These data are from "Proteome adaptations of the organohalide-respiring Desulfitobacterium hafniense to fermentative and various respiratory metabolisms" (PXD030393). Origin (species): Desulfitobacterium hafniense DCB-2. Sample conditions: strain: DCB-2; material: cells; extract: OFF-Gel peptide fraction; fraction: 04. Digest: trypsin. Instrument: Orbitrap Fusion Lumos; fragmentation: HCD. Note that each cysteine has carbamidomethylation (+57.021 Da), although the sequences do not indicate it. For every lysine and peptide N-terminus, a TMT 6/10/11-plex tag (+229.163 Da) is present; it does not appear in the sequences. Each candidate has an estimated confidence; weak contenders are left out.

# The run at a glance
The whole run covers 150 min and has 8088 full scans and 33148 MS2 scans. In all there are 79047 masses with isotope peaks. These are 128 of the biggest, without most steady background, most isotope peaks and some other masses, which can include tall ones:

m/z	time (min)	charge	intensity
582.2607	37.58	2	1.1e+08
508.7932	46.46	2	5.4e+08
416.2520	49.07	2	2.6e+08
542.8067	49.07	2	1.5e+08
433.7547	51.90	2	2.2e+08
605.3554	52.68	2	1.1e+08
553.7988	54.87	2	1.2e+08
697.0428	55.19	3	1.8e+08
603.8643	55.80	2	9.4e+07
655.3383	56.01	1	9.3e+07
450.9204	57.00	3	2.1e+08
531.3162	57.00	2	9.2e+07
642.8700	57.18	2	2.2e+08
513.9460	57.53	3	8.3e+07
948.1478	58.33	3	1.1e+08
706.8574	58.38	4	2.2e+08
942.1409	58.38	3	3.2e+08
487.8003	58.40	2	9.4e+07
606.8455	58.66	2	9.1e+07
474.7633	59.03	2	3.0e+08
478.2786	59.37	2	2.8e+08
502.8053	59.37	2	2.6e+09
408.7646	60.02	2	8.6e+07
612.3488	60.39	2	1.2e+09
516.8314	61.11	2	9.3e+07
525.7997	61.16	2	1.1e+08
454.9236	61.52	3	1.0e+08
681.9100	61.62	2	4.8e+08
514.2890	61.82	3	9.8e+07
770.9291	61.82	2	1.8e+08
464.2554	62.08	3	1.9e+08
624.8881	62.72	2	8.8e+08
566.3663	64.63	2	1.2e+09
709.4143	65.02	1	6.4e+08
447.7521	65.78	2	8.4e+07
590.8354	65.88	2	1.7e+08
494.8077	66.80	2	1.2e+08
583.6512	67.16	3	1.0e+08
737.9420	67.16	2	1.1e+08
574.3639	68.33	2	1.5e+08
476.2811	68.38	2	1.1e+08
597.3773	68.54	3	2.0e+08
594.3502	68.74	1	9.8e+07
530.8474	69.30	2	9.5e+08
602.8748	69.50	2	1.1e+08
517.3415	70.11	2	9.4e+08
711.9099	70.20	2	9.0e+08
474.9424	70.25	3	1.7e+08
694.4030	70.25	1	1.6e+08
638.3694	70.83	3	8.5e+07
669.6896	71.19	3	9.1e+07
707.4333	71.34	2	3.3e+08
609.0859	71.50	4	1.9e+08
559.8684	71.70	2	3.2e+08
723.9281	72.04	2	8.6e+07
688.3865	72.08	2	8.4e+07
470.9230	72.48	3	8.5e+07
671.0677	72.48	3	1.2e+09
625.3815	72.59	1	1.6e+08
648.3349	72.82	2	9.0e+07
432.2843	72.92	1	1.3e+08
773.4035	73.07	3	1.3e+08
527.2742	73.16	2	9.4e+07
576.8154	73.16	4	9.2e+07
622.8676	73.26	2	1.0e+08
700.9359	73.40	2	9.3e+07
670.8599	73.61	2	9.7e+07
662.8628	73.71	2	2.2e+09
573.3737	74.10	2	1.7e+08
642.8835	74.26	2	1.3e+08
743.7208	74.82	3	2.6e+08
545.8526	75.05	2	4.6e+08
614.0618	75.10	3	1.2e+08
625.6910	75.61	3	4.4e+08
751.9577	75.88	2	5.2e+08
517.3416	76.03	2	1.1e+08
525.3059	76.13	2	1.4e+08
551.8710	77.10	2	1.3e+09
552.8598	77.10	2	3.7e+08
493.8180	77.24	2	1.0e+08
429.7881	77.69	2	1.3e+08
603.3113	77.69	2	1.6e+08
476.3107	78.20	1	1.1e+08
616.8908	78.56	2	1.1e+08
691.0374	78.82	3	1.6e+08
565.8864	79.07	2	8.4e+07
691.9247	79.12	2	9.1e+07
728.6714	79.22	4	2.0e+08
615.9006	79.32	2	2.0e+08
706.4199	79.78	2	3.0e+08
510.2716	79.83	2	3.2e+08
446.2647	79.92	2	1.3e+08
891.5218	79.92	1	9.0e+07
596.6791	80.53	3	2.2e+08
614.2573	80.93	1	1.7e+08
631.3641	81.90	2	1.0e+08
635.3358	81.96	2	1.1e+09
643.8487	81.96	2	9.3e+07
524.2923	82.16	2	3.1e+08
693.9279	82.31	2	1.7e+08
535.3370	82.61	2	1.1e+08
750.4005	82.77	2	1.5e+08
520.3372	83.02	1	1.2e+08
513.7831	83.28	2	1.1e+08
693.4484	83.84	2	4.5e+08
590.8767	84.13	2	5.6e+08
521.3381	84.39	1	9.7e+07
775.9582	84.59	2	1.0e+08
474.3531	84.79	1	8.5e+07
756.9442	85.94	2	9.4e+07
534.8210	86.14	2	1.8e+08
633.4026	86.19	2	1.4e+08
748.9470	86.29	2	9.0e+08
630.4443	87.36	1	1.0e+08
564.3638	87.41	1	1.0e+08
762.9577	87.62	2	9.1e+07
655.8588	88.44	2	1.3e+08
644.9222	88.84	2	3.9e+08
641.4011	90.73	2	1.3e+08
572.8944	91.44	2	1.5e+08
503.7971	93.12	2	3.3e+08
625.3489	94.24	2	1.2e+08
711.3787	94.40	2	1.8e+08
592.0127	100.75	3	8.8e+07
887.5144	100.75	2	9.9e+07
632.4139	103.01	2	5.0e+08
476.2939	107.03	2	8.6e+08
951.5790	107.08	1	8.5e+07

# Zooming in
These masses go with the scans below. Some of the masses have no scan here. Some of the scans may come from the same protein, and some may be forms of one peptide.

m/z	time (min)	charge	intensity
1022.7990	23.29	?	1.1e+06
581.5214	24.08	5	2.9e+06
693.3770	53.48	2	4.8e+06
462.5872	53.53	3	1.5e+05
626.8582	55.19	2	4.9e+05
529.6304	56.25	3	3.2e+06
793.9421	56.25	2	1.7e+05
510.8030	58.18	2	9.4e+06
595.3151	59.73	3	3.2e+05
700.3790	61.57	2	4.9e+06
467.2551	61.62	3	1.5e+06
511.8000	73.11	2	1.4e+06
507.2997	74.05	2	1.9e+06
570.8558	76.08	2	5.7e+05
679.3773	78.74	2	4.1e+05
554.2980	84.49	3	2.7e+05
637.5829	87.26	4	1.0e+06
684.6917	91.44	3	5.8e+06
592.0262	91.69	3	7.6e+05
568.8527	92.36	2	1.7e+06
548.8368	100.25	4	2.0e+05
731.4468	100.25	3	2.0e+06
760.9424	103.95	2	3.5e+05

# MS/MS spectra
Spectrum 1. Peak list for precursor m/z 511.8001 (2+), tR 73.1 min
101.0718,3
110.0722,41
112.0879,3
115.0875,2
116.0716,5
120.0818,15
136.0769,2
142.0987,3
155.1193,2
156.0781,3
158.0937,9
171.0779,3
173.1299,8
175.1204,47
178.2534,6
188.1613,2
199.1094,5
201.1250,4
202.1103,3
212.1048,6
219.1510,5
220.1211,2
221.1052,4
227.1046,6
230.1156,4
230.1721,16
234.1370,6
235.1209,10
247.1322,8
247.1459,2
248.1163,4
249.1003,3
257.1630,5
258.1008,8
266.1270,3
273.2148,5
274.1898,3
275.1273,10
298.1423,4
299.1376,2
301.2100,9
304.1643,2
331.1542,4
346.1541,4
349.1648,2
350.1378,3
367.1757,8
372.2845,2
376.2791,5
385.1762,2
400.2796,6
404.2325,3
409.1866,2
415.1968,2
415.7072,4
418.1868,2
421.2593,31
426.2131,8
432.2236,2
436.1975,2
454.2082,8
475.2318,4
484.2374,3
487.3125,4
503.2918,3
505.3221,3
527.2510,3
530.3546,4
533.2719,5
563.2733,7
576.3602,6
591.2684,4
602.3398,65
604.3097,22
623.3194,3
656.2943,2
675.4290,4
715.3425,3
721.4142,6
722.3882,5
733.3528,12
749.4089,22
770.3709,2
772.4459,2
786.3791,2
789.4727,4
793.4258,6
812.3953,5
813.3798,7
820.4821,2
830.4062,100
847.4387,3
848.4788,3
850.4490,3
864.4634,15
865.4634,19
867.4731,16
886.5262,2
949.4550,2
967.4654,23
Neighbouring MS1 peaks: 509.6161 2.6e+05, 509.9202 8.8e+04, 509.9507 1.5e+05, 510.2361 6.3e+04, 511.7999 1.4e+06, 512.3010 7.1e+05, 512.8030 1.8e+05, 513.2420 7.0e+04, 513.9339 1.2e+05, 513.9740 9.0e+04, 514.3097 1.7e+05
Matched peaks: 602.3398 [b4], 175.1204 [y1], 421.2593 [y3], 749.4089 [b5], 230.1721 [tag ion], 120.0818 [imm(F)], 301.2100 [b1], 158.0937 [y1-NH3], 400.2796 [b2], 721.4142 [a5], 722.3882 [y6], 257.1630 [y2-NH3], 273.2148 [a1], 487.3125 [b3], 404.2325 [y3-NH3], 623.3194 [y5], 350.1378 [internal SDF], 112.0879 [imm(R-NH3)], 274.1898 [y2], 848.4788 [b6], 820.4821 [a6], 372.2845 [a2]
Peptide matches:
- AVSDFVR (confidence 99%)
Protein: Type II secretion system protein E (Dhaf_3555, B8FQB2)

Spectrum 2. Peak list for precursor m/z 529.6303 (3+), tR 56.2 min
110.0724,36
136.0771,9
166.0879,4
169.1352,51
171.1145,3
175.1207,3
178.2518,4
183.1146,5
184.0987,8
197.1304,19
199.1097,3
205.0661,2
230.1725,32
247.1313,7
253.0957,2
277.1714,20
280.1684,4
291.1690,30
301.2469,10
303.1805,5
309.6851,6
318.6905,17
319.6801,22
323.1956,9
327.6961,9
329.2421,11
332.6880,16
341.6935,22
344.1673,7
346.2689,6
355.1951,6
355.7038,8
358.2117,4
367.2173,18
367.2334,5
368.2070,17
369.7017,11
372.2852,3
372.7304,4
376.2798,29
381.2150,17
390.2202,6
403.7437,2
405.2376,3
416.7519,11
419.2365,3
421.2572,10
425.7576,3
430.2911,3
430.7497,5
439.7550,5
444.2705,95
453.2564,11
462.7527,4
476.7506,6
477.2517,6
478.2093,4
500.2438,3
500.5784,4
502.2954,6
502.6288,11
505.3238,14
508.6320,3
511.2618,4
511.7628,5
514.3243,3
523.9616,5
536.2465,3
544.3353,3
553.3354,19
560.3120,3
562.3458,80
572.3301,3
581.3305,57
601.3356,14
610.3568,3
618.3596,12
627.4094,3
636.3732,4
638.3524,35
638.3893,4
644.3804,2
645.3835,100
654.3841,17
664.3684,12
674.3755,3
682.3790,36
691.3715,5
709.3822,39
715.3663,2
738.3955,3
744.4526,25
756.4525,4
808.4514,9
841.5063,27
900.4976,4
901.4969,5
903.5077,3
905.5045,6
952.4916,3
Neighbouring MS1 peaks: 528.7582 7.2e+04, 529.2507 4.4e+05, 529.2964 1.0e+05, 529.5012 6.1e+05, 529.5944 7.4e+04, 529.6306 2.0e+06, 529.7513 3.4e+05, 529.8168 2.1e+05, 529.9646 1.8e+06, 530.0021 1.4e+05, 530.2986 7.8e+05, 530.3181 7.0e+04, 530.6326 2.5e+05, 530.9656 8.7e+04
Matched peaks: 645.3835 [y4-CH4SO], 444.2705 [b2], 562.3458 [y3], 581.3305 [b3], 169.1352 [internal PV-CO], 709.3822 [y4], 682.3790 [b4], 110.0724 [imm(H)], 230.1725 [tag ion], 291.1690 [b3 2+], 376.2798 [y1], 841.5063 [y6-CH4SO], 744.4526 [y5-CH4SO], 341.6935 [b4 2+], 197.1304 [internal PV], 553.3354 [a3], 654.3841 [a4], 381.2150 [b5-H2O 2+], 332.6880 [b4-H2O 2+], 505.3238 [y2], 664.3684 [b4-H2O], 453.2564 [y6 2+], 329.2421 [b1], 301.2469 [a1], 421.2572 [y6-CH4SO 2+], 323.1956 [y4-CH4SO 2+], 808.4514 [y5], 344.1673 [internal PVM[Oxidation]], 905.5045 [y6], 390.2202 [b5 2+], 355.1951 [y4 2+], 430.7497 [b6-H2O 2+], 439.7550 [b6 2+], 691.3715 [y4-H2O], 199.1097 [internal TP], 171.1145 [internal TP-CO], 544.3353 [y3-H2O], 205.0661 [internal M[Oxidation]G], 253.0957 [internal DH]
Peptide matches:
- VDHTPVM[Oxidation]GEK (confidence 99%)
Protein: Ribonuclease J (rnj, B8FQY7)

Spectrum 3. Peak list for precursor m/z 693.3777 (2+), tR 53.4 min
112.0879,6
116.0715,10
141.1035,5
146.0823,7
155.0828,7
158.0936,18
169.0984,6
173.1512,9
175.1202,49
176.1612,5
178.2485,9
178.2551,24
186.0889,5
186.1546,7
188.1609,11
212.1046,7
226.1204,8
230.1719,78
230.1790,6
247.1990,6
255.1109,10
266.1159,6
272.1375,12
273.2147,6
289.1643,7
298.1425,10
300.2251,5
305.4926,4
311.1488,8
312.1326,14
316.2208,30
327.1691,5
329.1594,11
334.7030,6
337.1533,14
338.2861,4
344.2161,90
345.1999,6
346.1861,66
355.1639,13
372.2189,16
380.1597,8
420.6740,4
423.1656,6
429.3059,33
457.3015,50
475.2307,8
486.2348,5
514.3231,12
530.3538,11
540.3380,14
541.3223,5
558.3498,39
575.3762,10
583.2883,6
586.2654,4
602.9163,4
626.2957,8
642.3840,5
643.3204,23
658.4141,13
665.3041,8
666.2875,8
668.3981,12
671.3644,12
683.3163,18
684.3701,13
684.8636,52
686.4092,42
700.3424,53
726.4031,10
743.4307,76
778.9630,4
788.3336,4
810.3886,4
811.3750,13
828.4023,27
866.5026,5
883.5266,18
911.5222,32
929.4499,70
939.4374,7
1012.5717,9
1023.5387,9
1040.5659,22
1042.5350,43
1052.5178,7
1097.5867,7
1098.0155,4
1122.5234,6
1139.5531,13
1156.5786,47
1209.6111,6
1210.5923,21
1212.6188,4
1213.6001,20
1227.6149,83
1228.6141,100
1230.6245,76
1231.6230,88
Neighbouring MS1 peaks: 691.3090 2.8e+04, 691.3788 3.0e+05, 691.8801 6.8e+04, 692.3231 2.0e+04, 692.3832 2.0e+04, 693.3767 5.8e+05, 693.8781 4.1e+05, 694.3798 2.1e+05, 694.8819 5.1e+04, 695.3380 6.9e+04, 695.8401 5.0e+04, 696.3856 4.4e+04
Matched peaks: 344.2161 [b1], 230.1719 [tag ion], 743.4307 [b5], 929.4499 [y9], 346.1861 [y3], 700.3424 [y7], 684.8636 [prec-NH3 2+], 457.3015 [b2], 175.1202 [y1], 1042.5350 [y10], 686.4092 [b4], 558.3498 [b3], 429.3059 [a2], 911.5222 [b7], 316.2208 [a1], 828.4023 [y8], 643.3204 [y6], 1040.5659 [b8], 883.5266 [a7], 683.3163 [y7-NH3], 158.0936 [y1-NH3], 540.3380 [b3-H2O], 684.3701 [prec-H2O 2+], 355.1639 [internal GPAE], 658.4141 [a4], 811.3750 [y8-NH3], 272.1375 [y2-NH3], 668.3981 [b4-H2O], 530.3538 [a3], 329.1594 [y3-NH3], 298.1425 [internal PAE], 726.4031 [b5-NH3], 1023.5387 [b8-NH3], 1012.5717 [a8], 226.1204 [internal GPA], 475.2307 [y4], 626.2957 [y6-NH3], 289.1643 [y2], 1097.5867 [b9], 155.0828 [internal GP], 169.0984 [internal PA], 112.0879 [imm(R-NH3)], 186.0889 [internal QG], 541.3223 [b3-NH3], 141.1035 [internal PA-CO], 810.3886 [y8-H2O]
Peptide matches:
- NLTQGPAEGNR (confidence 99%)
Protein: Translation initiation factor IF-2 (infB, Q24UI6)

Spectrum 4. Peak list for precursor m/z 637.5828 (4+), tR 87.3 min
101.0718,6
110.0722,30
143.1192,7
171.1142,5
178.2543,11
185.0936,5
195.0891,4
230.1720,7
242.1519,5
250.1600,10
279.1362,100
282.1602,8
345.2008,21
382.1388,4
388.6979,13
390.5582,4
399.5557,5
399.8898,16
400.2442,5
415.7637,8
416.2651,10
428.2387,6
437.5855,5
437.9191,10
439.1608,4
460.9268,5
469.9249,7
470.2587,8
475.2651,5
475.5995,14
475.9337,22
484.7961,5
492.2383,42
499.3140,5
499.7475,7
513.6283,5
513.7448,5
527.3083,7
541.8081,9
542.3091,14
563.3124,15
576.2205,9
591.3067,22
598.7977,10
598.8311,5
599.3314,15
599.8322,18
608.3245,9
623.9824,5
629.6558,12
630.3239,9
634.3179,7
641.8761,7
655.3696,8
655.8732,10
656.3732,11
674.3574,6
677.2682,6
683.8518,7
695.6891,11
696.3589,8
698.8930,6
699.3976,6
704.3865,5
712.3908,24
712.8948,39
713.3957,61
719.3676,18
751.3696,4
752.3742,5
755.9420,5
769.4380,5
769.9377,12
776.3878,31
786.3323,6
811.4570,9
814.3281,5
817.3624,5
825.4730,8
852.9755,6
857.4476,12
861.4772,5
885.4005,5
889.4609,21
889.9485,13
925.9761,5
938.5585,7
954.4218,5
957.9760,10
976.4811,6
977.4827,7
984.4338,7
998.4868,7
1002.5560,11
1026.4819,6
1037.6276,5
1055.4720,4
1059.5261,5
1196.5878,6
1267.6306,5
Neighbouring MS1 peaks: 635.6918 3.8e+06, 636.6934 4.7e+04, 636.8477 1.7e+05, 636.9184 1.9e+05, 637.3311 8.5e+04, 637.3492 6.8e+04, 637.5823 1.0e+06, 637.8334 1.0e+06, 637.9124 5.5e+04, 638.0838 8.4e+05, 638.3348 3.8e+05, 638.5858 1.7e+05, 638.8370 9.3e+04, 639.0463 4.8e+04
Matched peaks: 279.1362 [y2], 492.2383 [b2], 776.3878 [b5], 110.0722 [imm(H)], 712.3908 [b5-CH4SO], 591.3067 [b3], 345.2008 [b1], 719.3676 [b4], 563.3124 [a3], 1002.5560 [b7], 695.6891 [b17 3+], 957.9760 [b15 2+], 825.4730 [b6-CH4SO], 655.3696 [b4-CH4SO], 938.5585 [b7-CH4SO], 230.1720 [tag ion], 527.3083 [b3-CH4SO], 428.2387 [b2-CH4SO], 101.0718 [imm(Q)], 1037.6276 [b8-CH4SO], 242.1519 [internal IGA], 439.1608 [internal GHED], 382.1388 [internal HED]
Peptide matches:
- DM[Oxidation]VQGILVTHGHEDHIGALPY (confidence 99%)
Protein: Ribonuclease J (rnj, B8FQY7)

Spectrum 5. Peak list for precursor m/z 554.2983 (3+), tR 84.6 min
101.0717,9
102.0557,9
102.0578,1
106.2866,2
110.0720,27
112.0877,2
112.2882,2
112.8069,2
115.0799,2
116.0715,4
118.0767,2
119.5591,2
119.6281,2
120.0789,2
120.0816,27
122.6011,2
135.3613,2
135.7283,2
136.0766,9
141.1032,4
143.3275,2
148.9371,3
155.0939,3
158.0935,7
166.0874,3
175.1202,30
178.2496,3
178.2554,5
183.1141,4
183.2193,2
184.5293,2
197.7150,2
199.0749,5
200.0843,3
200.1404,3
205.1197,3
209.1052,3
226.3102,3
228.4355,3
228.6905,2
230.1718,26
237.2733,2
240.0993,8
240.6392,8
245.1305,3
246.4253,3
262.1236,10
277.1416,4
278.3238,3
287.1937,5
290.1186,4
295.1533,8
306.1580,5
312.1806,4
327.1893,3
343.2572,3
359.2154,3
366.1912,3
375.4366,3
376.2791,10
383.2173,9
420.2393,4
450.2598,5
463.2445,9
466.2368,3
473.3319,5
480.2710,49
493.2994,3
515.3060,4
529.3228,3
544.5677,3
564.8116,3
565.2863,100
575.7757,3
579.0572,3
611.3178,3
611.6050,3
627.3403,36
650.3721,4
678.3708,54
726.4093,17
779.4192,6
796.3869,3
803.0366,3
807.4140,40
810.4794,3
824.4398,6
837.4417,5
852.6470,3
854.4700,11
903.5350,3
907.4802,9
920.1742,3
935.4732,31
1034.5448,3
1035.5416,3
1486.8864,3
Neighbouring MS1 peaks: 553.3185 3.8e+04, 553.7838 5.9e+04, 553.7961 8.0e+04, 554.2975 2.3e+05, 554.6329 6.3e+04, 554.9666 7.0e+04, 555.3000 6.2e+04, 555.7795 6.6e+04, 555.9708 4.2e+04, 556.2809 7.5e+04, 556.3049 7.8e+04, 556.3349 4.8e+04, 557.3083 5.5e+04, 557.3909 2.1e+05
Matched peaks: 565.2863 [b3], 678.3708 [b4], 480.2710 [y4], 807.4140 [b5], 627.3403 [y5], 935.4732 [b6], 175.1202 [y1], 110.0720 [imm(H)], 120.0816 [imm(F)], 230.1718 [tag ion], 726.4093 [y6], 854.4700 [y7], 102.0557 [imm(E)], 907.4802 [a6], 136.0766 [imm(Y)], 383.2173 [y3], 463.2445 [y4-NH3], 101.0717 [imm(Q)], 240.6392 [y4 2+], 295.1533 [y2-NH3], 158.0935 [y1-NH3], 779.4192 [a5], 450.2598 [b2], 306.1580 [internal PAH], 837.4417 [y7-NH3], 287.1937 [b1], 312.1806 [y2], 650.3721 [a4], 1035.5416 [b7 isotope], 366.1912 [y3-NH3], 1034.5448 [b7], 245.1305 [internal FP], 209.1052 [internal AH], 112.0877 [imm(R-NH3)]
Peptide matches:
- GYDIEQVFPAHR (confidence 99%)
Protein: Beta-lactamase domain protein (Dhaf_1013, B8FYI6)

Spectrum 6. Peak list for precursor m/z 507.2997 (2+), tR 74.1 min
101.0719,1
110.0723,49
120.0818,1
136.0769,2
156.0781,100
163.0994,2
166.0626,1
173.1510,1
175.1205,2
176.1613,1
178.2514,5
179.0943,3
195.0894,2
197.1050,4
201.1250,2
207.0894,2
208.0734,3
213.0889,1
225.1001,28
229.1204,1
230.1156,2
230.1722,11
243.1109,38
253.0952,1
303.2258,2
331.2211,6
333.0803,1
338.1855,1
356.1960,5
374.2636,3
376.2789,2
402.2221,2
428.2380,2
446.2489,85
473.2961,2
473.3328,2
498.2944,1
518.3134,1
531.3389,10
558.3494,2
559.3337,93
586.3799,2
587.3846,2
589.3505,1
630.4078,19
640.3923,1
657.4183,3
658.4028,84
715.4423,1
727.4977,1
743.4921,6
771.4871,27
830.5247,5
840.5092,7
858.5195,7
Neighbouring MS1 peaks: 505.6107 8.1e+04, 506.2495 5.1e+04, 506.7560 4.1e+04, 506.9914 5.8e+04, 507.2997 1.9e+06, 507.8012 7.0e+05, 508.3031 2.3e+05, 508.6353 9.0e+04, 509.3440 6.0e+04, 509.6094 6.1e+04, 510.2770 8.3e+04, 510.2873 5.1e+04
Matched peaks: 156.0781 [y1], 559.3337 [b3], 446.2489 [b2], 658.4028 [b4], 110.0723 [imm(H)], 243.1109 [y2], 225.1001 [y2-H2O], 771.4871 [b5], 630.4078 [a4], 230.1722 [tag ion], 531.3389 [a3], 858.5195 [b6], 840.5092 [b6-H2O], 743.4921 [a5], 331.2211 [b1], 356.1960 [y3], 830.5247 [a6], 303.2258 [a1], 428.2380 [b2-H2O], 201.1250 [internal LS], 640.3923 [b4-H2O], 229.1204 [internal DL], 338.1855 [y3-H2O], 498.2944 [prec-H2O 2+]
Peptide matches:
- TDLVLSH (confidence 99%)
Protein: Beta-lactamase domain protein (Dhaf_1013, B8FYI6)

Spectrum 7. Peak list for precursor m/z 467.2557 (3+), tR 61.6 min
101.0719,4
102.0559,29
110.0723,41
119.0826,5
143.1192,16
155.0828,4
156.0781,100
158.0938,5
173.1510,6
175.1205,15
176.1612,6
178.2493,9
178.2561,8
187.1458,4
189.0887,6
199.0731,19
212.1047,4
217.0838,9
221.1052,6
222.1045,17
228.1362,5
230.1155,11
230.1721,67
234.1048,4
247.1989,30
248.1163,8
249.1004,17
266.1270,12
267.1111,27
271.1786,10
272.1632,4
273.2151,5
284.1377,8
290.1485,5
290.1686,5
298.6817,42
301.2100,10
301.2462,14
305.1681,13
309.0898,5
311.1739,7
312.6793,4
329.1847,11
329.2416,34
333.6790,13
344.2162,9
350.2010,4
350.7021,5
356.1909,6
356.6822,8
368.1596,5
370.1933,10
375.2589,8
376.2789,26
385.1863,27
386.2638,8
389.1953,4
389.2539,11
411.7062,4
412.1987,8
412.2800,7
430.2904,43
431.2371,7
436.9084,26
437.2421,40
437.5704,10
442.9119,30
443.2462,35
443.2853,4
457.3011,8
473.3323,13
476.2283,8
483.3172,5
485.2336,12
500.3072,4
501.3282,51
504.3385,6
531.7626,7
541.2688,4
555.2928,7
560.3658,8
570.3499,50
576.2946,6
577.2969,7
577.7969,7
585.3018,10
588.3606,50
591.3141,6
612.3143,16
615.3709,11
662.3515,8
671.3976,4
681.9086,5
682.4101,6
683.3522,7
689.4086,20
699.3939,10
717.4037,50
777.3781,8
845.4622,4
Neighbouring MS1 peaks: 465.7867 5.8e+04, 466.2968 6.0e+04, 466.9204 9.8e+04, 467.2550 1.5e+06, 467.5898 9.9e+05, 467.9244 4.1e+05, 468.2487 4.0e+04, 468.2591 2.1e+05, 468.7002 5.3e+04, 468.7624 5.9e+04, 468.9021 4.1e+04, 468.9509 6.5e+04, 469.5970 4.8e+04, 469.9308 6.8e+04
Matched peaks: 156.0781 [y1], 230.1721 [tag ion], 501.3282 [b3], 717.4037 [b5], 570.3499 [b4-H2O], 588.3606 [b4], 430.2904 [b2], 110.0723 [imm(H)], 329.2416 [b1], 102.0559 [imm(E)], 385.1863 [y3], 267.1111 [y2-NH3], 689.4086 [a5], 612.3143 [y6], 301.2462 [a1], 473.3323 [a3], 266.1270 [y2-H2O], 329.1847 [internal GGIT], 699.3939 [b5-H2O], 560.3658 [a4], 284.1377 [y2], 555.2928 [y5], 412.2800 [b2-H2O], 683.3522 [y7], 483.3172 [b3-H2O], 368.1596 [y3-NH3], 228.1362 [internal GGI], 101.0719 [imm(Q)], 845.4622 [b7], 272.1632 [internal GIT]
Peptide matches:
- VTASEAGGITQH (confidence 99%)
Protein: Translation initiation factor IF-2 (infB, Q24UI6)

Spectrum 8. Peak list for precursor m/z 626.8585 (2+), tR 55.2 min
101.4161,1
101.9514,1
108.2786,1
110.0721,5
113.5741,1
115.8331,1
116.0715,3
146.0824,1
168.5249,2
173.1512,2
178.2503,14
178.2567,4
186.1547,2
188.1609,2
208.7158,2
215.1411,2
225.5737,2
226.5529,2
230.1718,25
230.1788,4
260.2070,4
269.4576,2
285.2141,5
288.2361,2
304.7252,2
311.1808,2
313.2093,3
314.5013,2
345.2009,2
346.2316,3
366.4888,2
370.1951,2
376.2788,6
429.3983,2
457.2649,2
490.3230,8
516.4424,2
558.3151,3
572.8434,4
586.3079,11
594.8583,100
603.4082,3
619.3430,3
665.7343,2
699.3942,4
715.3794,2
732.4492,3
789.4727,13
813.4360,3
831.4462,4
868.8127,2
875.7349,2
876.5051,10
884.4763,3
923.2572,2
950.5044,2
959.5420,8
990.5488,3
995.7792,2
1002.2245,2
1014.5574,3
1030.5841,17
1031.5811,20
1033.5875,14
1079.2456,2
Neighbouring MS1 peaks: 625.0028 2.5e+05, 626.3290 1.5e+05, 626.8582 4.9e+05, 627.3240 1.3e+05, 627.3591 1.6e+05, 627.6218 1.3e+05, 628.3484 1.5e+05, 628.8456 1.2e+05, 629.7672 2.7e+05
Matched peaks: 594.8583 [prec-CH4SO 2+], 230.1718 [tag ion], 789.4727 [y5], 586.3079 [b4-CH4SO], 876.5051 [y6], 490.3230 [y2], 376.2788 [y1], 699.3942 [b5-CH4SO], 813.4360 [b6-CH4SO], 732.4492 [y4], 603.4082 [y3], 457.2649 [b3-CH4SO]
Peptide matches:
- M[Oxidation]SGEINK (confidence 90%)
Protein: Rhodanese domain protein (Dhaf_1225, B8G167)

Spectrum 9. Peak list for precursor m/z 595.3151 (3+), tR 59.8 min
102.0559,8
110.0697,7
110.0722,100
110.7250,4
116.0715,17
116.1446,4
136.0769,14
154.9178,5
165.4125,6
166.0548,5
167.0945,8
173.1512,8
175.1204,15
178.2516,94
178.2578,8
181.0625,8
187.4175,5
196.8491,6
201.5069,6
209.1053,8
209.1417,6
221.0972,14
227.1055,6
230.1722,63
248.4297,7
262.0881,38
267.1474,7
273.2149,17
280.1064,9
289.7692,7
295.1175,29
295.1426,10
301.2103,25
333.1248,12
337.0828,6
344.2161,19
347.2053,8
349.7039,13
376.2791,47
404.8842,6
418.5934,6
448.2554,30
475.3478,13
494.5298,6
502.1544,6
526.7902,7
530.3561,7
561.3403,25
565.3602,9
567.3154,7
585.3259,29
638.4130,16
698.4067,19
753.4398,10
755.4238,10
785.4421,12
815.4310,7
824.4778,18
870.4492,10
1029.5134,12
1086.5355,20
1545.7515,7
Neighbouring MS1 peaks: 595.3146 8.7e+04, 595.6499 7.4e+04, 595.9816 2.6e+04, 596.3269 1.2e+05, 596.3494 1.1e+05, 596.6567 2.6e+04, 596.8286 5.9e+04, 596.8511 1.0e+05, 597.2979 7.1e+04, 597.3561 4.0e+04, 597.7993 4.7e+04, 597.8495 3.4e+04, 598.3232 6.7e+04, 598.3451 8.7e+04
Matched peaks: 110.0722 [imm(H)], 230.1722 [tag ion], 448.2554 [y4], 585.3259 [b4], 561.3403 [y5], 1086.5355 [b9], 698.4067 [b5], 344.2161 [b1], 175.1204 [y1], 349.7039 [y6 2+], 785.4421 [b6], 1029.5134 [b8], 755.4238 [y7], 870.4492 [y8], 102.0559 [imm(E)], 347.2053 [y3], 567.3154 [b4-H2O]
Peptide matches:
- NPSGLSEDGHLTTAR (confidence 99%)
Protein: Serine-type D-Ala-D-Ala carboxypeptidase (Dhaf_1647, B8FPG8)

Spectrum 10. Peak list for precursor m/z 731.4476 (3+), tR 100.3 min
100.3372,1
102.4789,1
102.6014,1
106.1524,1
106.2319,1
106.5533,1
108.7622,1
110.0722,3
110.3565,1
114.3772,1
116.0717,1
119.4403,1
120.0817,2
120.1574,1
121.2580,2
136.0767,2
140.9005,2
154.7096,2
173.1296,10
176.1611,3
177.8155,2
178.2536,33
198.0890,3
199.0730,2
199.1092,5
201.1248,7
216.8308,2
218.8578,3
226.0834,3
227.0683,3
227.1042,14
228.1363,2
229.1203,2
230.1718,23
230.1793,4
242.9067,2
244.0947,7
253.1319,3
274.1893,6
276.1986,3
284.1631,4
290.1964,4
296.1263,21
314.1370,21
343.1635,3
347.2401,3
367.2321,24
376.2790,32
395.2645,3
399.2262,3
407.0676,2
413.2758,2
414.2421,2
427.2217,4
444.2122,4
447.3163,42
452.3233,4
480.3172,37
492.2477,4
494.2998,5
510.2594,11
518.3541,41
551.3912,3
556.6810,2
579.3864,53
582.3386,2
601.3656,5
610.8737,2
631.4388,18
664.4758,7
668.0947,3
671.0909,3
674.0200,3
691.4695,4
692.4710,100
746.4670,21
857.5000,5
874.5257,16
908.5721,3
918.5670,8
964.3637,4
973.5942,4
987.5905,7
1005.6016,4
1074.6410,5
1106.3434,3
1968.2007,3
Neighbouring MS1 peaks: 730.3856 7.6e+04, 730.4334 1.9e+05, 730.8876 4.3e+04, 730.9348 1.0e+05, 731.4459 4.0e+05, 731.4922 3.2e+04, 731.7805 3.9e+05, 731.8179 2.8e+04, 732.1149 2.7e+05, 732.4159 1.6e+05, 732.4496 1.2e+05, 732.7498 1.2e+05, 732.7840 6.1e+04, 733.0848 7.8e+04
Matched peaks: 692.4710 [b4], 579.3864 [b3], 447.3163 [y2], 518.3541 [y3], 480.3172 [b2], 376.2790 [y1], 367.2321 [b1], 230.1718 [tag ion], 296.1263 [internal PES-H2O], 314.1370 [internal PES], 746.4670 [y5], 631.4388 [y4], 874.5257 [y6], 227.1042 [internal PE], 173.1296 [internal SL-CO], 918.5670 [b6], 664.4758 [a4], 987.5905 [b7-H2O], 244.0947 [internal QD], 201.1248 [internal SL], 601.3656 [b9-H2O 2+], 494.2998 [b7-H2O 2+], 199.1092 [internal PE-CO], 857.5000 [y6-NH3], 1074.6410 [y8], 973.5942 [y7], 444.2122 [internal TVQD], 1005.6016 [b7], 452.3233 [a2], 427.2217 [internal IPES], 290.1964 [b3 2+], 343.1635 [internal VQD], 551.3912 [a3], 395.2645 [b5 2+], 110.0722 [imm(H)], 228.1363 [internal VQ], 229.1203 [internal DL]
Peptide matches:
- HIVIPESLTVQDLAAK (confidence 99%)
Protein: Translation initiation factor IF-2 (infB, Q24UI6)

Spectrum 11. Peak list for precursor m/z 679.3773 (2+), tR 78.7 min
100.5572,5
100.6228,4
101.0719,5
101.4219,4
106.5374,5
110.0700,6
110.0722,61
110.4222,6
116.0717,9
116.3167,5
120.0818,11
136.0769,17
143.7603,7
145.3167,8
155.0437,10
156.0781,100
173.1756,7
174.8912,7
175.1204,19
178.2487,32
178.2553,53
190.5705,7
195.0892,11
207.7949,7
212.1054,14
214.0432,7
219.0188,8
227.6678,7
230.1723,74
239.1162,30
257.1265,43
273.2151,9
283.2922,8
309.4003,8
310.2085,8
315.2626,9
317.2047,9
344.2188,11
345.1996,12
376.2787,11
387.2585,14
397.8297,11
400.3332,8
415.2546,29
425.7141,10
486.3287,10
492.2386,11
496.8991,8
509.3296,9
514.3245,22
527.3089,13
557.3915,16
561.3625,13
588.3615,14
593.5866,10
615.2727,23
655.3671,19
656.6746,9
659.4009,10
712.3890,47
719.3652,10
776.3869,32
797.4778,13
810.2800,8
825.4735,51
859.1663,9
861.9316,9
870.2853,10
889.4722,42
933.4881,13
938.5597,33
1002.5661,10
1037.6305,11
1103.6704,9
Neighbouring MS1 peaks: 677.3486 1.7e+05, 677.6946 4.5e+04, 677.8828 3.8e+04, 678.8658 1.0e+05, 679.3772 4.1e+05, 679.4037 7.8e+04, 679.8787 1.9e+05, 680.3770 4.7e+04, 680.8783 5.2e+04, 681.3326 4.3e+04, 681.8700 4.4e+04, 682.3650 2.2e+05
Compared with scan 4, this peptide measures about 1189.56 Da lighter. The peaks in common include scan 4's b1, b2, b4, b5 and b7.
Matched peaks: 156.0781 [y1], 230.1723 [tag ion], 110.0722 [imm(H)], 825.4735 [b6-CH4SO], 712.3890 [b5-CH4SO], 257.1265 [y2], 889.4722 [b6], 938.5597 [b7-CH4SO], 776.3869 [b5], 239.1162 [y2-H2O], 655.3671 [b4-CH4SO], 527.3089 [b3-CH4SO], 345.1996 [b1], 1037.6305 [b8-CH4SO], 492.2386 [b2], 719.3652 [b4], 1002.5661 [b7], 317.2047 [a1], 101.0719 [imm(Q)]
Peptide matches:
- DM[Oxidation]VQGILVTH (confidence 99%)
Protein: Ribonuclease J (rnj, B8FQY7)

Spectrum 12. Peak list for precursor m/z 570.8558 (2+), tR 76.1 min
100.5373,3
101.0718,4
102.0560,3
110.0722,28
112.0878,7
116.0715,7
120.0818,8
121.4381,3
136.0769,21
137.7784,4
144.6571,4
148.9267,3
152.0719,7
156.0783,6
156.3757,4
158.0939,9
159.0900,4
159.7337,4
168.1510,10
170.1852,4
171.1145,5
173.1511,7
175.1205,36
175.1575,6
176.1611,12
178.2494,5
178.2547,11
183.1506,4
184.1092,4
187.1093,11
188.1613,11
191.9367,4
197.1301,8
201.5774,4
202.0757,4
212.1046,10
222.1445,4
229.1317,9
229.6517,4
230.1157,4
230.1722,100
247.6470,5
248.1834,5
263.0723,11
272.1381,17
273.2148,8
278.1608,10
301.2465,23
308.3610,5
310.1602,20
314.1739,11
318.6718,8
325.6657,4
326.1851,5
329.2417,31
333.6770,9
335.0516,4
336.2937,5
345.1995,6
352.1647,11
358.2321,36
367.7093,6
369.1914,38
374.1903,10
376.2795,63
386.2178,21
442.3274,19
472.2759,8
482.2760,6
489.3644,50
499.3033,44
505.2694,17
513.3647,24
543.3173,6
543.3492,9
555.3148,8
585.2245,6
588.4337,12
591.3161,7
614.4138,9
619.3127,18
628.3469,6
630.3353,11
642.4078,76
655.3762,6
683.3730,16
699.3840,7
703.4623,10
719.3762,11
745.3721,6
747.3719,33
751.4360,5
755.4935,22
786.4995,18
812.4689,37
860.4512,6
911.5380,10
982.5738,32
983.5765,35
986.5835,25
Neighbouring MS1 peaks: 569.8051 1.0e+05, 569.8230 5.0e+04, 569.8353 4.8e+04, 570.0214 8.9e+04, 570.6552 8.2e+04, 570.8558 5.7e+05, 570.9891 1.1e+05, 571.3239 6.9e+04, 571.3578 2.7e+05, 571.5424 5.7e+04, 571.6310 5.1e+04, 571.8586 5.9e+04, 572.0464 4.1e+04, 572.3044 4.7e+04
Matched peaks: 230.1722 [tag ion], 642.4078 [b4], 499.3033 [y4], 369.1914 [y3-NH3], 812.4689 [y7], 175.1205 [y1], 329.2417 [b1], 513.3647 [b3], 301.2465 [a1], 755.4935 [b5], 386.2178 [y3], 442.3274 [b2], 272.1381 [y2-NH3], 314.1739 [internal IAE], 158.0939 [y1-NH3], 614.4138 [a4], 699.3840 [y6], 112.0878 [imm(R-NH3)], 482.2760 [y4-NH3], 628.3469 [y5], 102.0560 [imm(E)]
Peptide matches:
- VIAEIPNR (confidence 99%)
Protein: Uroporphyrinogen decarboxylase (URO-D) domain-containing protein (Dhaf_1897, B8FQP8)

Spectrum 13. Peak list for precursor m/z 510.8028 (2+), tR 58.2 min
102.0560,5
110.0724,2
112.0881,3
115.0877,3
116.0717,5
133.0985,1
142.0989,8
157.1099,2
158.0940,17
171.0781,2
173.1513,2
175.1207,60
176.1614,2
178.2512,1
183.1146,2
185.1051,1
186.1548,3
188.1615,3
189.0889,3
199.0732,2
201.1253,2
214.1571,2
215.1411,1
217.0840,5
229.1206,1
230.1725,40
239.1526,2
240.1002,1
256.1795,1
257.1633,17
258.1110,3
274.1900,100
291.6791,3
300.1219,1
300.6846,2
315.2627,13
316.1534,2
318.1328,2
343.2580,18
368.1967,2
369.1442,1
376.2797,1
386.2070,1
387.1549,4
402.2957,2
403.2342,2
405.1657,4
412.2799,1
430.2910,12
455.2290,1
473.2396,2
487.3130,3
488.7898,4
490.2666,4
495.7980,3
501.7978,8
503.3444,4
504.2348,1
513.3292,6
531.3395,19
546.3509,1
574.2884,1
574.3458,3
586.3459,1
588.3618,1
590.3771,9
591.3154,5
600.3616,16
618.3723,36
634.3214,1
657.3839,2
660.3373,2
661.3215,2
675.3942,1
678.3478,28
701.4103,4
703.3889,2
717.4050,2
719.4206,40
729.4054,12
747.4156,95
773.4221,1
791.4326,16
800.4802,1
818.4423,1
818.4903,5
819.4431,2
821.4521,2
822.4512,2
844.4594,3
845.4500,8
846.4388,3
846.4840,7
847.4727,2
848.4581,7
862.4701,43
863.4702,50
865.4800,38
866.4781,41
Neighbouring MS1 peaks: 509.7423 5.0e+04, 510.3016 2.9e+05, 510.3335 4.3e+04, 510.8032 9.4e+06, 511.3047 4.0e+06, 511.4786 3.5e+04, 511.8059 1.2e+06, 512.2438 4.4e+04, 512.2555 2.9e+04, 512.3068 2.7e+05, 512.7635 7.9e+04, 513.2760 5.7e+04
Matched peaks: 274.1900 [y2], 747.4156 [b5], 175.1207 [y1], 230.1725 [tag ion], 719.4206 [a5], 618.3723 [b4], 678.3478 [y6], 531.3395 [b3], 343.2580 [b1], 257.1633 [y2-NH3], 158.0940 [y1-NH3], 600.3616 [b4-H2O], 315.2627 [a1], 729.4054 [b5-H2O], 430.2910 [b2], 590.3771 [a4], 501.7978 [prec-H2O 2+], 846.4840 [b6], 513.3292 [b3-H2O], 102.0560 [imm(E)], 591.3154 [y5], 217.0840 [internal SE], 818.4903 [a6], 503.3444 [a3], 405.1657 [internal STSE], 490.2666 [y4], 112.0881 [imm(R-NH3)], 189.0889 [internal ST], 660.3373 [y6-H2O], 402.2957 [a2], 171.0781 [internal ST-H2O], 199.0732 [internal SE-H2O], 473.2396 [y4-NH3], 201.1253 [internal EV-CO], 403.2342 [y3], 661.3215 [y6-NH3], 157.1099 [y1-H2O], 318.1328 [internal TSE], 316.1534 [internal SEV], 300.1219 [internal TSE-H2O], 412.2799 [b2-H2O], 386.2070 [y3-NH3], 256.1795 [y2-H2O], 229.1206 [internal EV], 574.2884 [y5-NH3]
Peptide matches:
- LSTSEVR (confidence 99%)
Protein: Translation initiation factor IF-2 (infB, Q24UI6)

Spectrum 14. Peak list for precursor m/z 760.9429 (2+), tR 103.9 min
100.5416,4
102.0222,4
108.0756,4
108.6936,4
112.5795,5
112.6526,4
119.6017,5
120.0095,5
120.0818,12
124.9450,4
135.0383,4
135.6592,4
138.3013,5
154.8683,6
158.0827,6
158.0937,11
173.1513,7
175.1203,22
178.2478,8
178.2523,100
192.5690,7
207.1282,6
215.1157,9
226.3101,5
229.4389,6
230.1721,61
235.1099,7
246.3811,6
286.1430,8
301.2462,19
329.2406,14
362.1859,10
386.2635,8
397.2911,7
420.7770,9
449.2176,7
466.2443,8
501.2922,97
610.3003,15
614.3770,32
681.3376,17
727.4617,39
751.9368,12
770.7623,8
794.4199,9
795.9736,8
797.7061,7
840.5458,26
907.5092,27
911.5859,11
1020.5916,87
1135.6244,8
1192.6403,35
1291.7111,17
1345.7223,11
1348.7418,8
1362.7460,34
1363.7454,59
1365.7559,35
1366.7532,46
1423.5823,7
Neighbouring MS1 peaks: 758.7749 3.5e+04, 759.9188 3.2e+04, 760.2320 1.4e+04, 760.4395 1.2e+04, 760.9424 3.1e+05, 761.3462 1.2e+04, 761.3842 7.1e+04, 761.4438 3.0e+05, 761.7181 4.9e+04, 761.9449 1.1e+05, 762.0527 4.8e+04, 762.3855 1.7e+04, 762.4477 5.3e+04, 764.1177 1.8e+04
Matched peaks: 501.2922 [b3], 1020.5916 [y10], 230.1721 [tag ion], 727.4617 [b5], 1192.6403 [y12], 614.3770 [b4], 907.5092 [y9], 840.5458 [b6], 175.1203 [y1], 301.2462 [a1], 681.3376 [y7], 610.3003 [y6], 329.2406 [b1], 751.9368 [prec-H2O 2+], 120.0818 [imm(F)], 911.5859 [b7], 158.0937 [y1-NH3], 362.1859 [y3-NH3], 215.1157 [y2-NH3], 794.4199 [y8], 286.1430 [internal GDI], 386.2635 [b2], 466.2443 [y4], 1135.6244 [y11], 449.2176 [y4-NH3], 235.1099 [internal SF]
Peptide matches:
- VGDIILAGSSFGR (confidence 99%)
Protein: Translation initiation factor IF-2 (infB, Q24UI6)

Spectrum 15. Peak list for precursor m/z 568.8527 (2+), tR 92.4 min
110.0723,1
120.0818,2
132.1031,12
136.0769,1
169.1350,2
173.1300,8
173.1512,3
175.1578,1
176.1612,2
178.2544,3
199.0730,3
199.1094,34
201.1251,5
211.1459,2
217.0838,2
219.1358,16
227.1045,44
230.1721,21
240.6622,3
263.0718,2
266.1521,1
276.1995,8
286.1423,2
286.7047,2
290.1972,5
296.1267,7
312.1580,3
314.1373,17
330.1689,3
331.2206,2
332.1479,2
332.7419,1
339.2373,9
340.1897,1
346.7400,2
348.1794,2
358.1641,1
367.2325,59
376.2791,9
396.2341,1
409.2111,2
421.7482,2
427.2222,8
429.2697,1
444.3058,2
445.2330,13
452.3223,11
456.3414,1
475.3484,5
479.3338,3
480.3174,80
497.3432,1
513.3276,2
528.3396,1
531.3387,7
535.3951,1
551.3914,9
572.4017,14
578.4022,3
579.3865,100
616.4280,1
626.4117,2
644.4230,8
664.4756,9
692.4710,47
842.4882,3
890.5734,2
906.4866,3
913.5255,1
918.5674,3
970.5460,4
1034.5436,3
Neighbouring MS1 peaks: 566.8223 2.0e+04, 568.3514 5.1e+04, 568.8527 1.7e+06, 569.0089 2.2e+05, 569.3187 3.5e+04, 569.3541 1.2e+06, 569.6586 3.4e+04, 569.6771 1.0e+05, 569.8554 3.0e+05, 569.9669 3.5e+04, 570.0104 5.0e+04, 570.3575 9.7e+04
Compared with scan 10, the neutral mass is about 1055.63 Da lighter. The peaks in common include scan 10's b1, b2, b3, b4 and b6.
Matched peaks: 579.3865 [b3], 480.3174 [b2], 367.2325 [b1], 692.4710 [b4], 227.1045 [internal PE], 199.1094 [internal PE-CO], 230.1721 [tag ion], 314.1373 [internal PES], 219.1358 [y2], 445.2330 [y4], 132.1031 [y1], 452.3223 [a2], 339.2373 [a1], 551.3914 [a3], 664.4756 [a4], 427.2222 [y4-H2O], 296.1267 [internal PES-H2O], 201.1251 [y2-H2O], 918.5674 [b6], 330.1689 [y3-H2O], 199.0730 [internal ES-H2O], 217.0838 [internal ES], 211.1459 [internal IP], 348.1794 [y3], 346.7400 [b4 2+], 890.5734 [a6], 340.1897 [internal IPE], 110.0723 [imm(H)]
Peptide matches:
- HIVIPESL (confidence 99%)
Protein: Translation initiation factor IF-2 (infB, Q24UI6)

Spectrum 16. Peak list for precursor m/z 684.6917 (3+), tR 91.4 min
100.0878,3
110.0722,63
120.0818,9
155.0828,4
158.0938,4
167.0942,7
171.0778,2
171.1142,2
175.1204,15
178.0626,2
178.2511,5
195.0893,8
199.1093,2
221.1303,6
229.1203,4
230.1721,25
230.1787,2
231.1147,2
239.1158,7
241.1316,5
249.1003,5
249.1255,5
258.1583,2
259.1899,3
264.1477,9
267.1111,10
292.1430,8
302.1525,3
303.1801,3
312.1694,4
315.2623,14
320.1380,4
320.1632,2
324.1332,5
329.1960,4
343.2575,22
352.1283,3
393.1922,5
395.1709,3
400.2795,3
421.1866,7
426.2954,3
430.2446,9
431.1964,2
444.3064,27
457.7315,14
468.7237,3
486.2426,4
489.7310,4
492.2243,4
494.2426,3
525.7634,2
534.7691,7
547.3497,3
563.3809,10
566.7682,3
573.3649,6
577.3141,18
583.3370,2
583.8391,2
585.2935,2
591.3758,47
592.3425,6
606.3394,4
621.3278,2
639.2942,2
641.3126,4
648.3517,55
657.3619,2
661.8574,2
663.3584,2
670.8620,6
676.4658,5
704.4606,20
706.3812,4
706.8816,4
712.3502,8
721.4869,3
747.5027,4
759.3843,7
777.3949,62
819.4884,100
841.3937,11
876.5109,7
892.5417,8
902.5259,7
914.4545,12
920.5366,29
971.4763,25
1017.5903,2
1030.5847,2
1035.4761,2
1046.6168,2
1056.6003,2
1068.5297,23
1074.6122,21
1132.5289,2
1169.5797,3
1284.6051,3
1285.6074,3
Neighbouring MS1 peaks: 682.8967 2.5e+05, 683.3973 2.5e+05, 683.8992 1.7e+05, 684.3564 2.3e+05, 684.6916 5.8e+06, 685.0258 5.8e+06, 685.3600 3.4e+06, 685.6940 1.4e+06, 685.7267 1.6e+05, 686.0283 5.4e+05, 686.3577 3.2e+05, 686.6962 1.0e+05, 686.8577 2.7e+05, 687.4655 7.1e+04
Matched peaks: 819.4884 [b5], 110.0722 [imm(H)], 777.3949 [y7-CH4SO], 648.3517 [y6-CH4SO], 591.3758 [b3], 920.5366 [b6], 444.3064 [b2], 971.4763 [y9-CH4SO], 230.1721 [tag ion], 1068.5297 [y10-CH4SO], 343.2575 [b1], 1074.6122 [b8], 704.4606 [b4], 577.3141 [y5-CH4SO], 175.1204 [y1], 457.7315 [y8-CH4SO 2+], 315.2623 [a1], 914.4545 [y8-CH4SO], 841.3937 [y7], 563.3809 [a3], 267.1111 [internal HE], 430.2446 [y4-CH4SO], 120.0818 [imm(F)], 712.3502 [y6], 292.1430 [internal PGH], 892.5417 [a6], 195.0893 [internal GH], 534.7691 [y10-CH4SO 2+], 239.1158 [internal HE-CO], 902.5259 [b6-H2O], 421.1866 [internal PGHE], 167.0942 [internal GH-CO], 573.3649 [b3-H2O], 221.1303 [internal TF-CO], 670.8620 [b10 2+], 393.1922 [y3], 249.1255 [internal TF], 676.4658 [a4], 324.1332 [internal GHE], 249.1003 [internal HE-H2O], 158.0938 [y1-NH3], 329.1960 [y3-CH4SO], 606.3394 [b9 2+], 706.8816 [b11 2+ isotope], 492.2243 [internal PGHEA], 155.0828 [internal PG], 641.3126 [y5], 489.7310 [y8 2+], 706.3812 [b11 2+], 229.1203 [internal LD], 302.1525 [internal AFT-H2O], 395.1709 [internal GHEA], 426.2954 [b2-H2O], 1285.6074 [y12-CH4SO isotope], 566.7682 [y10 2+], 494.2426 [y4], 1169.5797 [y11-CH4SO], 1284.6051 [y12-CH4SO], 1132.5289 [y10], 171.1142 [internal TP-CO], 639.2942 [internal PGHEAF], 1056.6003 [b8-H2O], 1035.4761 [y9], 258.1583 [y2-CH4SO], 1017.5903 [b7], 1046.6168 [a8], 661.8574 [b10-H2O 2+], 663.3584 [prec-CH4SO 3+], 199.1093 [internal TP], 320.1632 [internal AFT], 231.1147 [internal TF-H2O]
Peptide matches:
- ITFLDTPGHEAFTAM[Oxidation]R (confidence 99%)
Protein: Translation initiation factor IF-2 (infB, Q24UI6)

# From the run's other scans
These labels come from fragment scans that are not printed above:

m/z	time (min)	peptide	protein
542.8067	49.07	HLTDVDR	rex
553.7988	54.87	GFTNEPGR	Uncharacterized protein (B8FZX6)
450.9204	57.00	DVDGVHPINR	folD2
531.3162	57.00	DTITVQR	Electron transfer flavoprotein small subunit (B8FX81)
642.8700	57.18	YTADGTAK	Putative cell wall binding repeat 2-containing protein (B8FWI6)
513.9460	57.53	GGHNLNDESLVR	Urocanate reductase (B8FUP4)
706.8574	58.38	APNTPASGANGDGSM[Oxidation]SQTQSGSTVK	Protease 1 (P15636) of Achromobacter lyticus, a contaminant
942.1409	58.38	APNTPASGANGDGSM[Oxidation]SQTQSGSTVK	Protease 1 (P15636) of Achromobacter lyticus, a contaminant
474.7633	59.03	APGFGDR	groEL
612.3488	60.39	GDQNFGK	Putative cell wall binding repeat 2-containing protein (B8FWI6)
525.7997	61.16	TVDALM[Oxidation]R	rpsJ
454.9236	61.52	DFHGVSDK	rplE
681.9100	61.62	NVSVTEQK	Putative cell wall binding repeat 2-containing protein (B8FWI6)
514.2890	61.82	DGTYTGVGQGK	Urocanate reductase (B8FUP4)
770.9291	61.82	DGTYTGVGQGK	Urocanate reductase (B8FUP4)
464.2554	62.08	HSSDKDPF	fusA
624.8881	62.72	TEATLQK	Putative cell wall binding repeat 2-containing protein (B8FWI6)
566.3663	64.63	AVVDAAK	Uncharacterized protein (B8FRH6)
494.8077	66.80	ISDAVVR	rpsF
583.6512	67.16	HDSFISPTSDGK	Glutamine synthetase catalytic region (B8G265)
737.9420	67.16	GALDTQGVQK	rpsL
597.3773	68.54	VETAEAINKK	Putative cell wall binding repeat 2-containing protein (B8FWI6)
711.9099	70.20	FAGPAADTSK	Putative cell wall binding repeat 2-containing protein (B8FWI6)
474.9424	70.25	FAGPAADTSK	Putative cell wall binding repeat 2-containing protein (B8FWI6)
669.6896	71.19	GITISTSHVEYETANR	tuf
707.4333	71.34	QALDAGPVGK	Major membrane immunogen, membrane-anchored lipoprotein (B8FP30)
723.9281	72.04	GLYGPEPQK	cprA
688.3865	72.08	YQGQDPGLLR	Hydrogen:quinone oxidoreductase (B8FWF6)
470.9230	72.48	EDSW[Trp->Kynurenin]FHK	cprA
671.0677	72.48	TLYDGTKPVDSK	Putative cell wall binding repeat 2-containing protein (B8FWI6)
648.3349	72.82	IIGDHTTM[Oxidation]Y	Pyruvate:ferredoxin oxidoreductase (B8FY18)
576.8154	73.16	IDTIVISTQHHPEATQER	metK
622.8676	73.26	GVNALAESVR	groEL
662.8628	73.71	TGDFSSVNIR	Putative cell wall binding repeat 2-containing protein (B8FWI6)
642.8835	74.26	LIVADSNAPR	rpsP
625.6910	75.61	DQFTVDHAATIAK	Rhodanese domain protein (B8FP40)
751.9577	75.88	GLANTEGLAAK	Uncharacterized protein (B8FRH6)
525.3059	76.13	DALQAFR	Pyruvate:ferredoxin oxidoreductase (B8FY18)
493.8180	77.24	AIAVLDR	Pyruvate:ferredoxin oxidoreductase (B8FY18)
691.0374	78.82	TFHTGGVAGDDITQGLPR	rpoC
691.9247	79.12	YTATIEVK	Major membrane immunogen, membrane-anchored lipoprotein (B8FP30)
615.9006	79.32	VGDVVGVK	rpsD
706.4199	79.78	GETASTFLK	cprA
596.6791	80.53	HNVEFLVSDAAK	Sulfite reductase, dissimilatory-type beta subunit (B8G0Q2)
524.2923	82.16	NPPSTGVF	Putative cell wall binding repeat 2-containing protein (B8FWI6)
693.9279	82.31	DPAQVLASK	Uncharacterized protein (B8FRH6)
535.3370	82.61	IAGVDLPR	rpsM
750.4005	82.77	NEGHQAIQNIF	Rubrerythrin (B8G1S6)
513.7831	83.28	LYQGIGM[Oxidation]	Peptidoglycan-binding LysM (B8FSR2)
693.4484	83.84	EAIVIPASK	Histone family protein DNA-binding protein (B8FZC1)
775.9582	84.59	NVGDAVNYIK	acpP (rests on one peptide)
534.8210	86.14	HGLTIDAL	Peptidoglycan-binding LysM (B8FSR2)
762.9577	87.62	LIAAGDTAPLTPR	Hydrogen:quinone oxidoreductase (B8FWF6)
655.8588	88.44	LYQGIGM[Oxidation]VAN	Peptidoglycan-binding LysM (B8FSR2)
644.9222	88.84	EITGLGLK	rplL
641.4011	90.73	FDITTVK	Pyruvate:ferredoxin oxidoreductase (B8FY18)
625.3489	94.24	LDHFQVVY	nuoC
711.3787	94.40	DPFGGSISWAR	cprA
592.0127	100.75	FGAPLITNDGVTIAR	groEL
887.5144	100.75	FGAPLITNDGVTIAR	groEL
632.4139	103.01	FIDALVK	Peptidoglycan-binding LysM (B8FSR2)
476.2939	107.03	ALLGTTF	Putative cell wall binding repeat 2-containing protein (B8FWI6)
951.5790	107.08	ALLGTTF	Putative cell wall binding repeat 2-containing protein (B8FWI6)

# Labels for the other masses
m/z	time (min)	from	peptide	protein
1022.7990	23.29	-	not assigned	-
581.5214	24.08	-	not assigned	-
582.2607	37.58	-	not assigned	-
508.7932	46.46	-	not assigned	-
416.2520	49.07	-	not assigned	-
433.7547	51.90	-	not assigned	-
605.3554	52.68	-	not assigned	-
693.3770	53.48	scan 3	NLTQGPAEGNR	infB
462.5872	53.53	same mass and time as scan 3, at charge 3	NLTQGPAEGNR	infB
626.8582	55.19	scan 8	M[Oxidation]SGEINK	Rhodanese domain protein (B8G167)
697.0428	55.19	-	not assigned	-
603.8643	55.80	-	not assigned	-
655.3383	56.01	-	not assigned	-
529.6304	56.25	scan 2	VDHTPVM[Oxidation]GEK	rnj
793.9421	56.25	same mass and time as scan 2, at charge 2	VDHTPVM[Oxidation]GEK	rnj
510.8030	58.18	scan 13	LSTSEVR	infB
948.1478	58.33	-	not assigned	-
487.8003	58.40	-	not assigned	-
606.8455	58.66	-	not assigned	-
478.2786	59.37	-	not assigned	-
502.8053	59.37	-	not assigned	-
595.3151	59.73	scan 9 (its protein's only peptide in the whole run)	NPSGLSEDGHLTTAR	Serine-type D-Ala-D-Ala carboxypeptidase (B8FPG8) (rests on one peptide)
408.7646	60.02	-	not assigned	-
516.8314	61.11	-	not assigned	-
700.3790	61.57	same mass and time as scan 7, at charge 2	VTASEAGGITQH	infB
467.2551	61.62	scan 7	VTASEAGGITQH	infB
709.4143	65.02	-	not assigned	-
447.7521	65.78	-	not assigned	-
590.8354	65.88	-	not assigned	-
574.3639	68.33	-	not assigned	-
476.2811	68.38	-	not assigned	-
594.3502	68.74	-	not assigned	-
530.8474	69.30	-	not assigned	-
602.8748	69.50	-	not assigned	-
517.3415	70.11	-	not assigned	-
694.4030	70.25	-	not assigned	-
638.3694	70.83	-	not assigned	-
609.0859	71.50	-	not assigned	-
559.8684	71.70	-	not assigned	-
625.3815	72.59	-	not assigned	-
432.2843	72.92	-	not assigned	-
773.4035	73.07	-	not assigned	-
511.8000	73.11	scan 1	AVSDFVR	Type II secretion system protein E (B8FQB2)
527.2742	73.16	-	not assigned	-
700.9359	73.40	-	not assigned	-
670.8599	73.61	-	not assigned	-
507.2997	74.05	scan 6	TDLVLSH	Beta-lactamase domain protein (B8FYI6)
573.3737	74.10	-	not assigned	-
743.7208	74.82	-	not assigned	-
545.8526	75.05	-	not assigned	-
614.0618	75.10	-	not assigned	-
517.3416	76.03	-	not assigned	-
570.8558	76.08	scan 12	VIAEIPNR	Uroporphyrinogen decarboxylase (URO-D) domain-containing protein (B8FQP8)
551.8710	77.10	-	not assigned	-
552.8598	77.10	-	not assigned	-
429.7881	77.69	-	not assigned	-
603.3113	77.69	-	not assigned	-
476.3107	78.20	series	likely a PEG-type polymer or detergent, one of a series with steps of C2H4O	-
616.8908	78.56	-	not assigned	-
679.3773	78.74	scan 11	DM[Oxidation]VQGILVTH	rnj
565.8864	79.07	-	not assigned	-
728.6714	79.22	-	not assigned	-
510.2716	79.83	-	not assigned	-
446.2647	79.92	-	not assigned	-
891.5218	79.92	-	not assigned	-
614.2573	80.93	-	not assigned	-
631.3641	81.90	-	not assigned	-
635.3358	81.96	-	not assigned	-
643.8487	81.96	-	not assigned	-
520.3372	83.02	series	likely a PEG-type polymer or detergent, one of a series with steps of C2H4O	-
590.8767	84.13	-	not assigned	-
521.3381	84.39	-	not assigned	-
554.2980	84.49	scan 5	GYDIEQVFPAHR	Beta-lactamase domain protein (B8FYI6)
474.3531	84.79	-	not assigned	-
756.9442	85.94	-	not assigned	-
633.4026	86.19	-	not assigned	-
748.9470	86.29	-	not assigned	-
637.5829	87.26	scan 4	DM[Oxidation]VQGILVTHGHEDHIGALPY	rnj
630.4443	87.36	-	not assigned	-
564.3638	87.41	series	likely a PEG-type polymer or detergent, one of a series with steps of C2H4O	-
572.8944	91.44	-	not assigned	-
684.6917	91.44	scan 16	ITFLDTPGHEAFTAM[Oxidation]R	infB
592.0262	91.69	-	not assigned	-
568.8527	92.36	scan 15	HIVIPESL	infB
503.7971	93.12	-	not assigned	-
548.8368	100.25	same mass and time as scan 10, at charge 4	HIVIPESLTVQDLAAK	infB
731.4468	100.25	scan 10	HIVIPESLTVQDLAAK	infB
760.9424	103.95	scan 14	VGDIILAGSSFGR	infB

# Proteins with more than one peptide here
- Scans 2, 4 and 11: 3 peptides of Ribonuclease J (rnj, B8FQY7). These scans cover residues 63-83 and 164-173 of its 554 residues.
- Scans 3, 7, 10, 13, 14, 15 and 16: 7 peptides of Translation initiation factor IF-2 (infB, Q24UI6). These scans cover residues 72-82, 392-407, 498-509, 522-537, 675-687 and 793-799 of its 971 residues.
- Scans 5 and 6: 2 peptides of Beta-lactamase domain protein (Dhaf_1013, B8FYI6). These scans cover residues 65-71 and 217-228 of its 322 residues.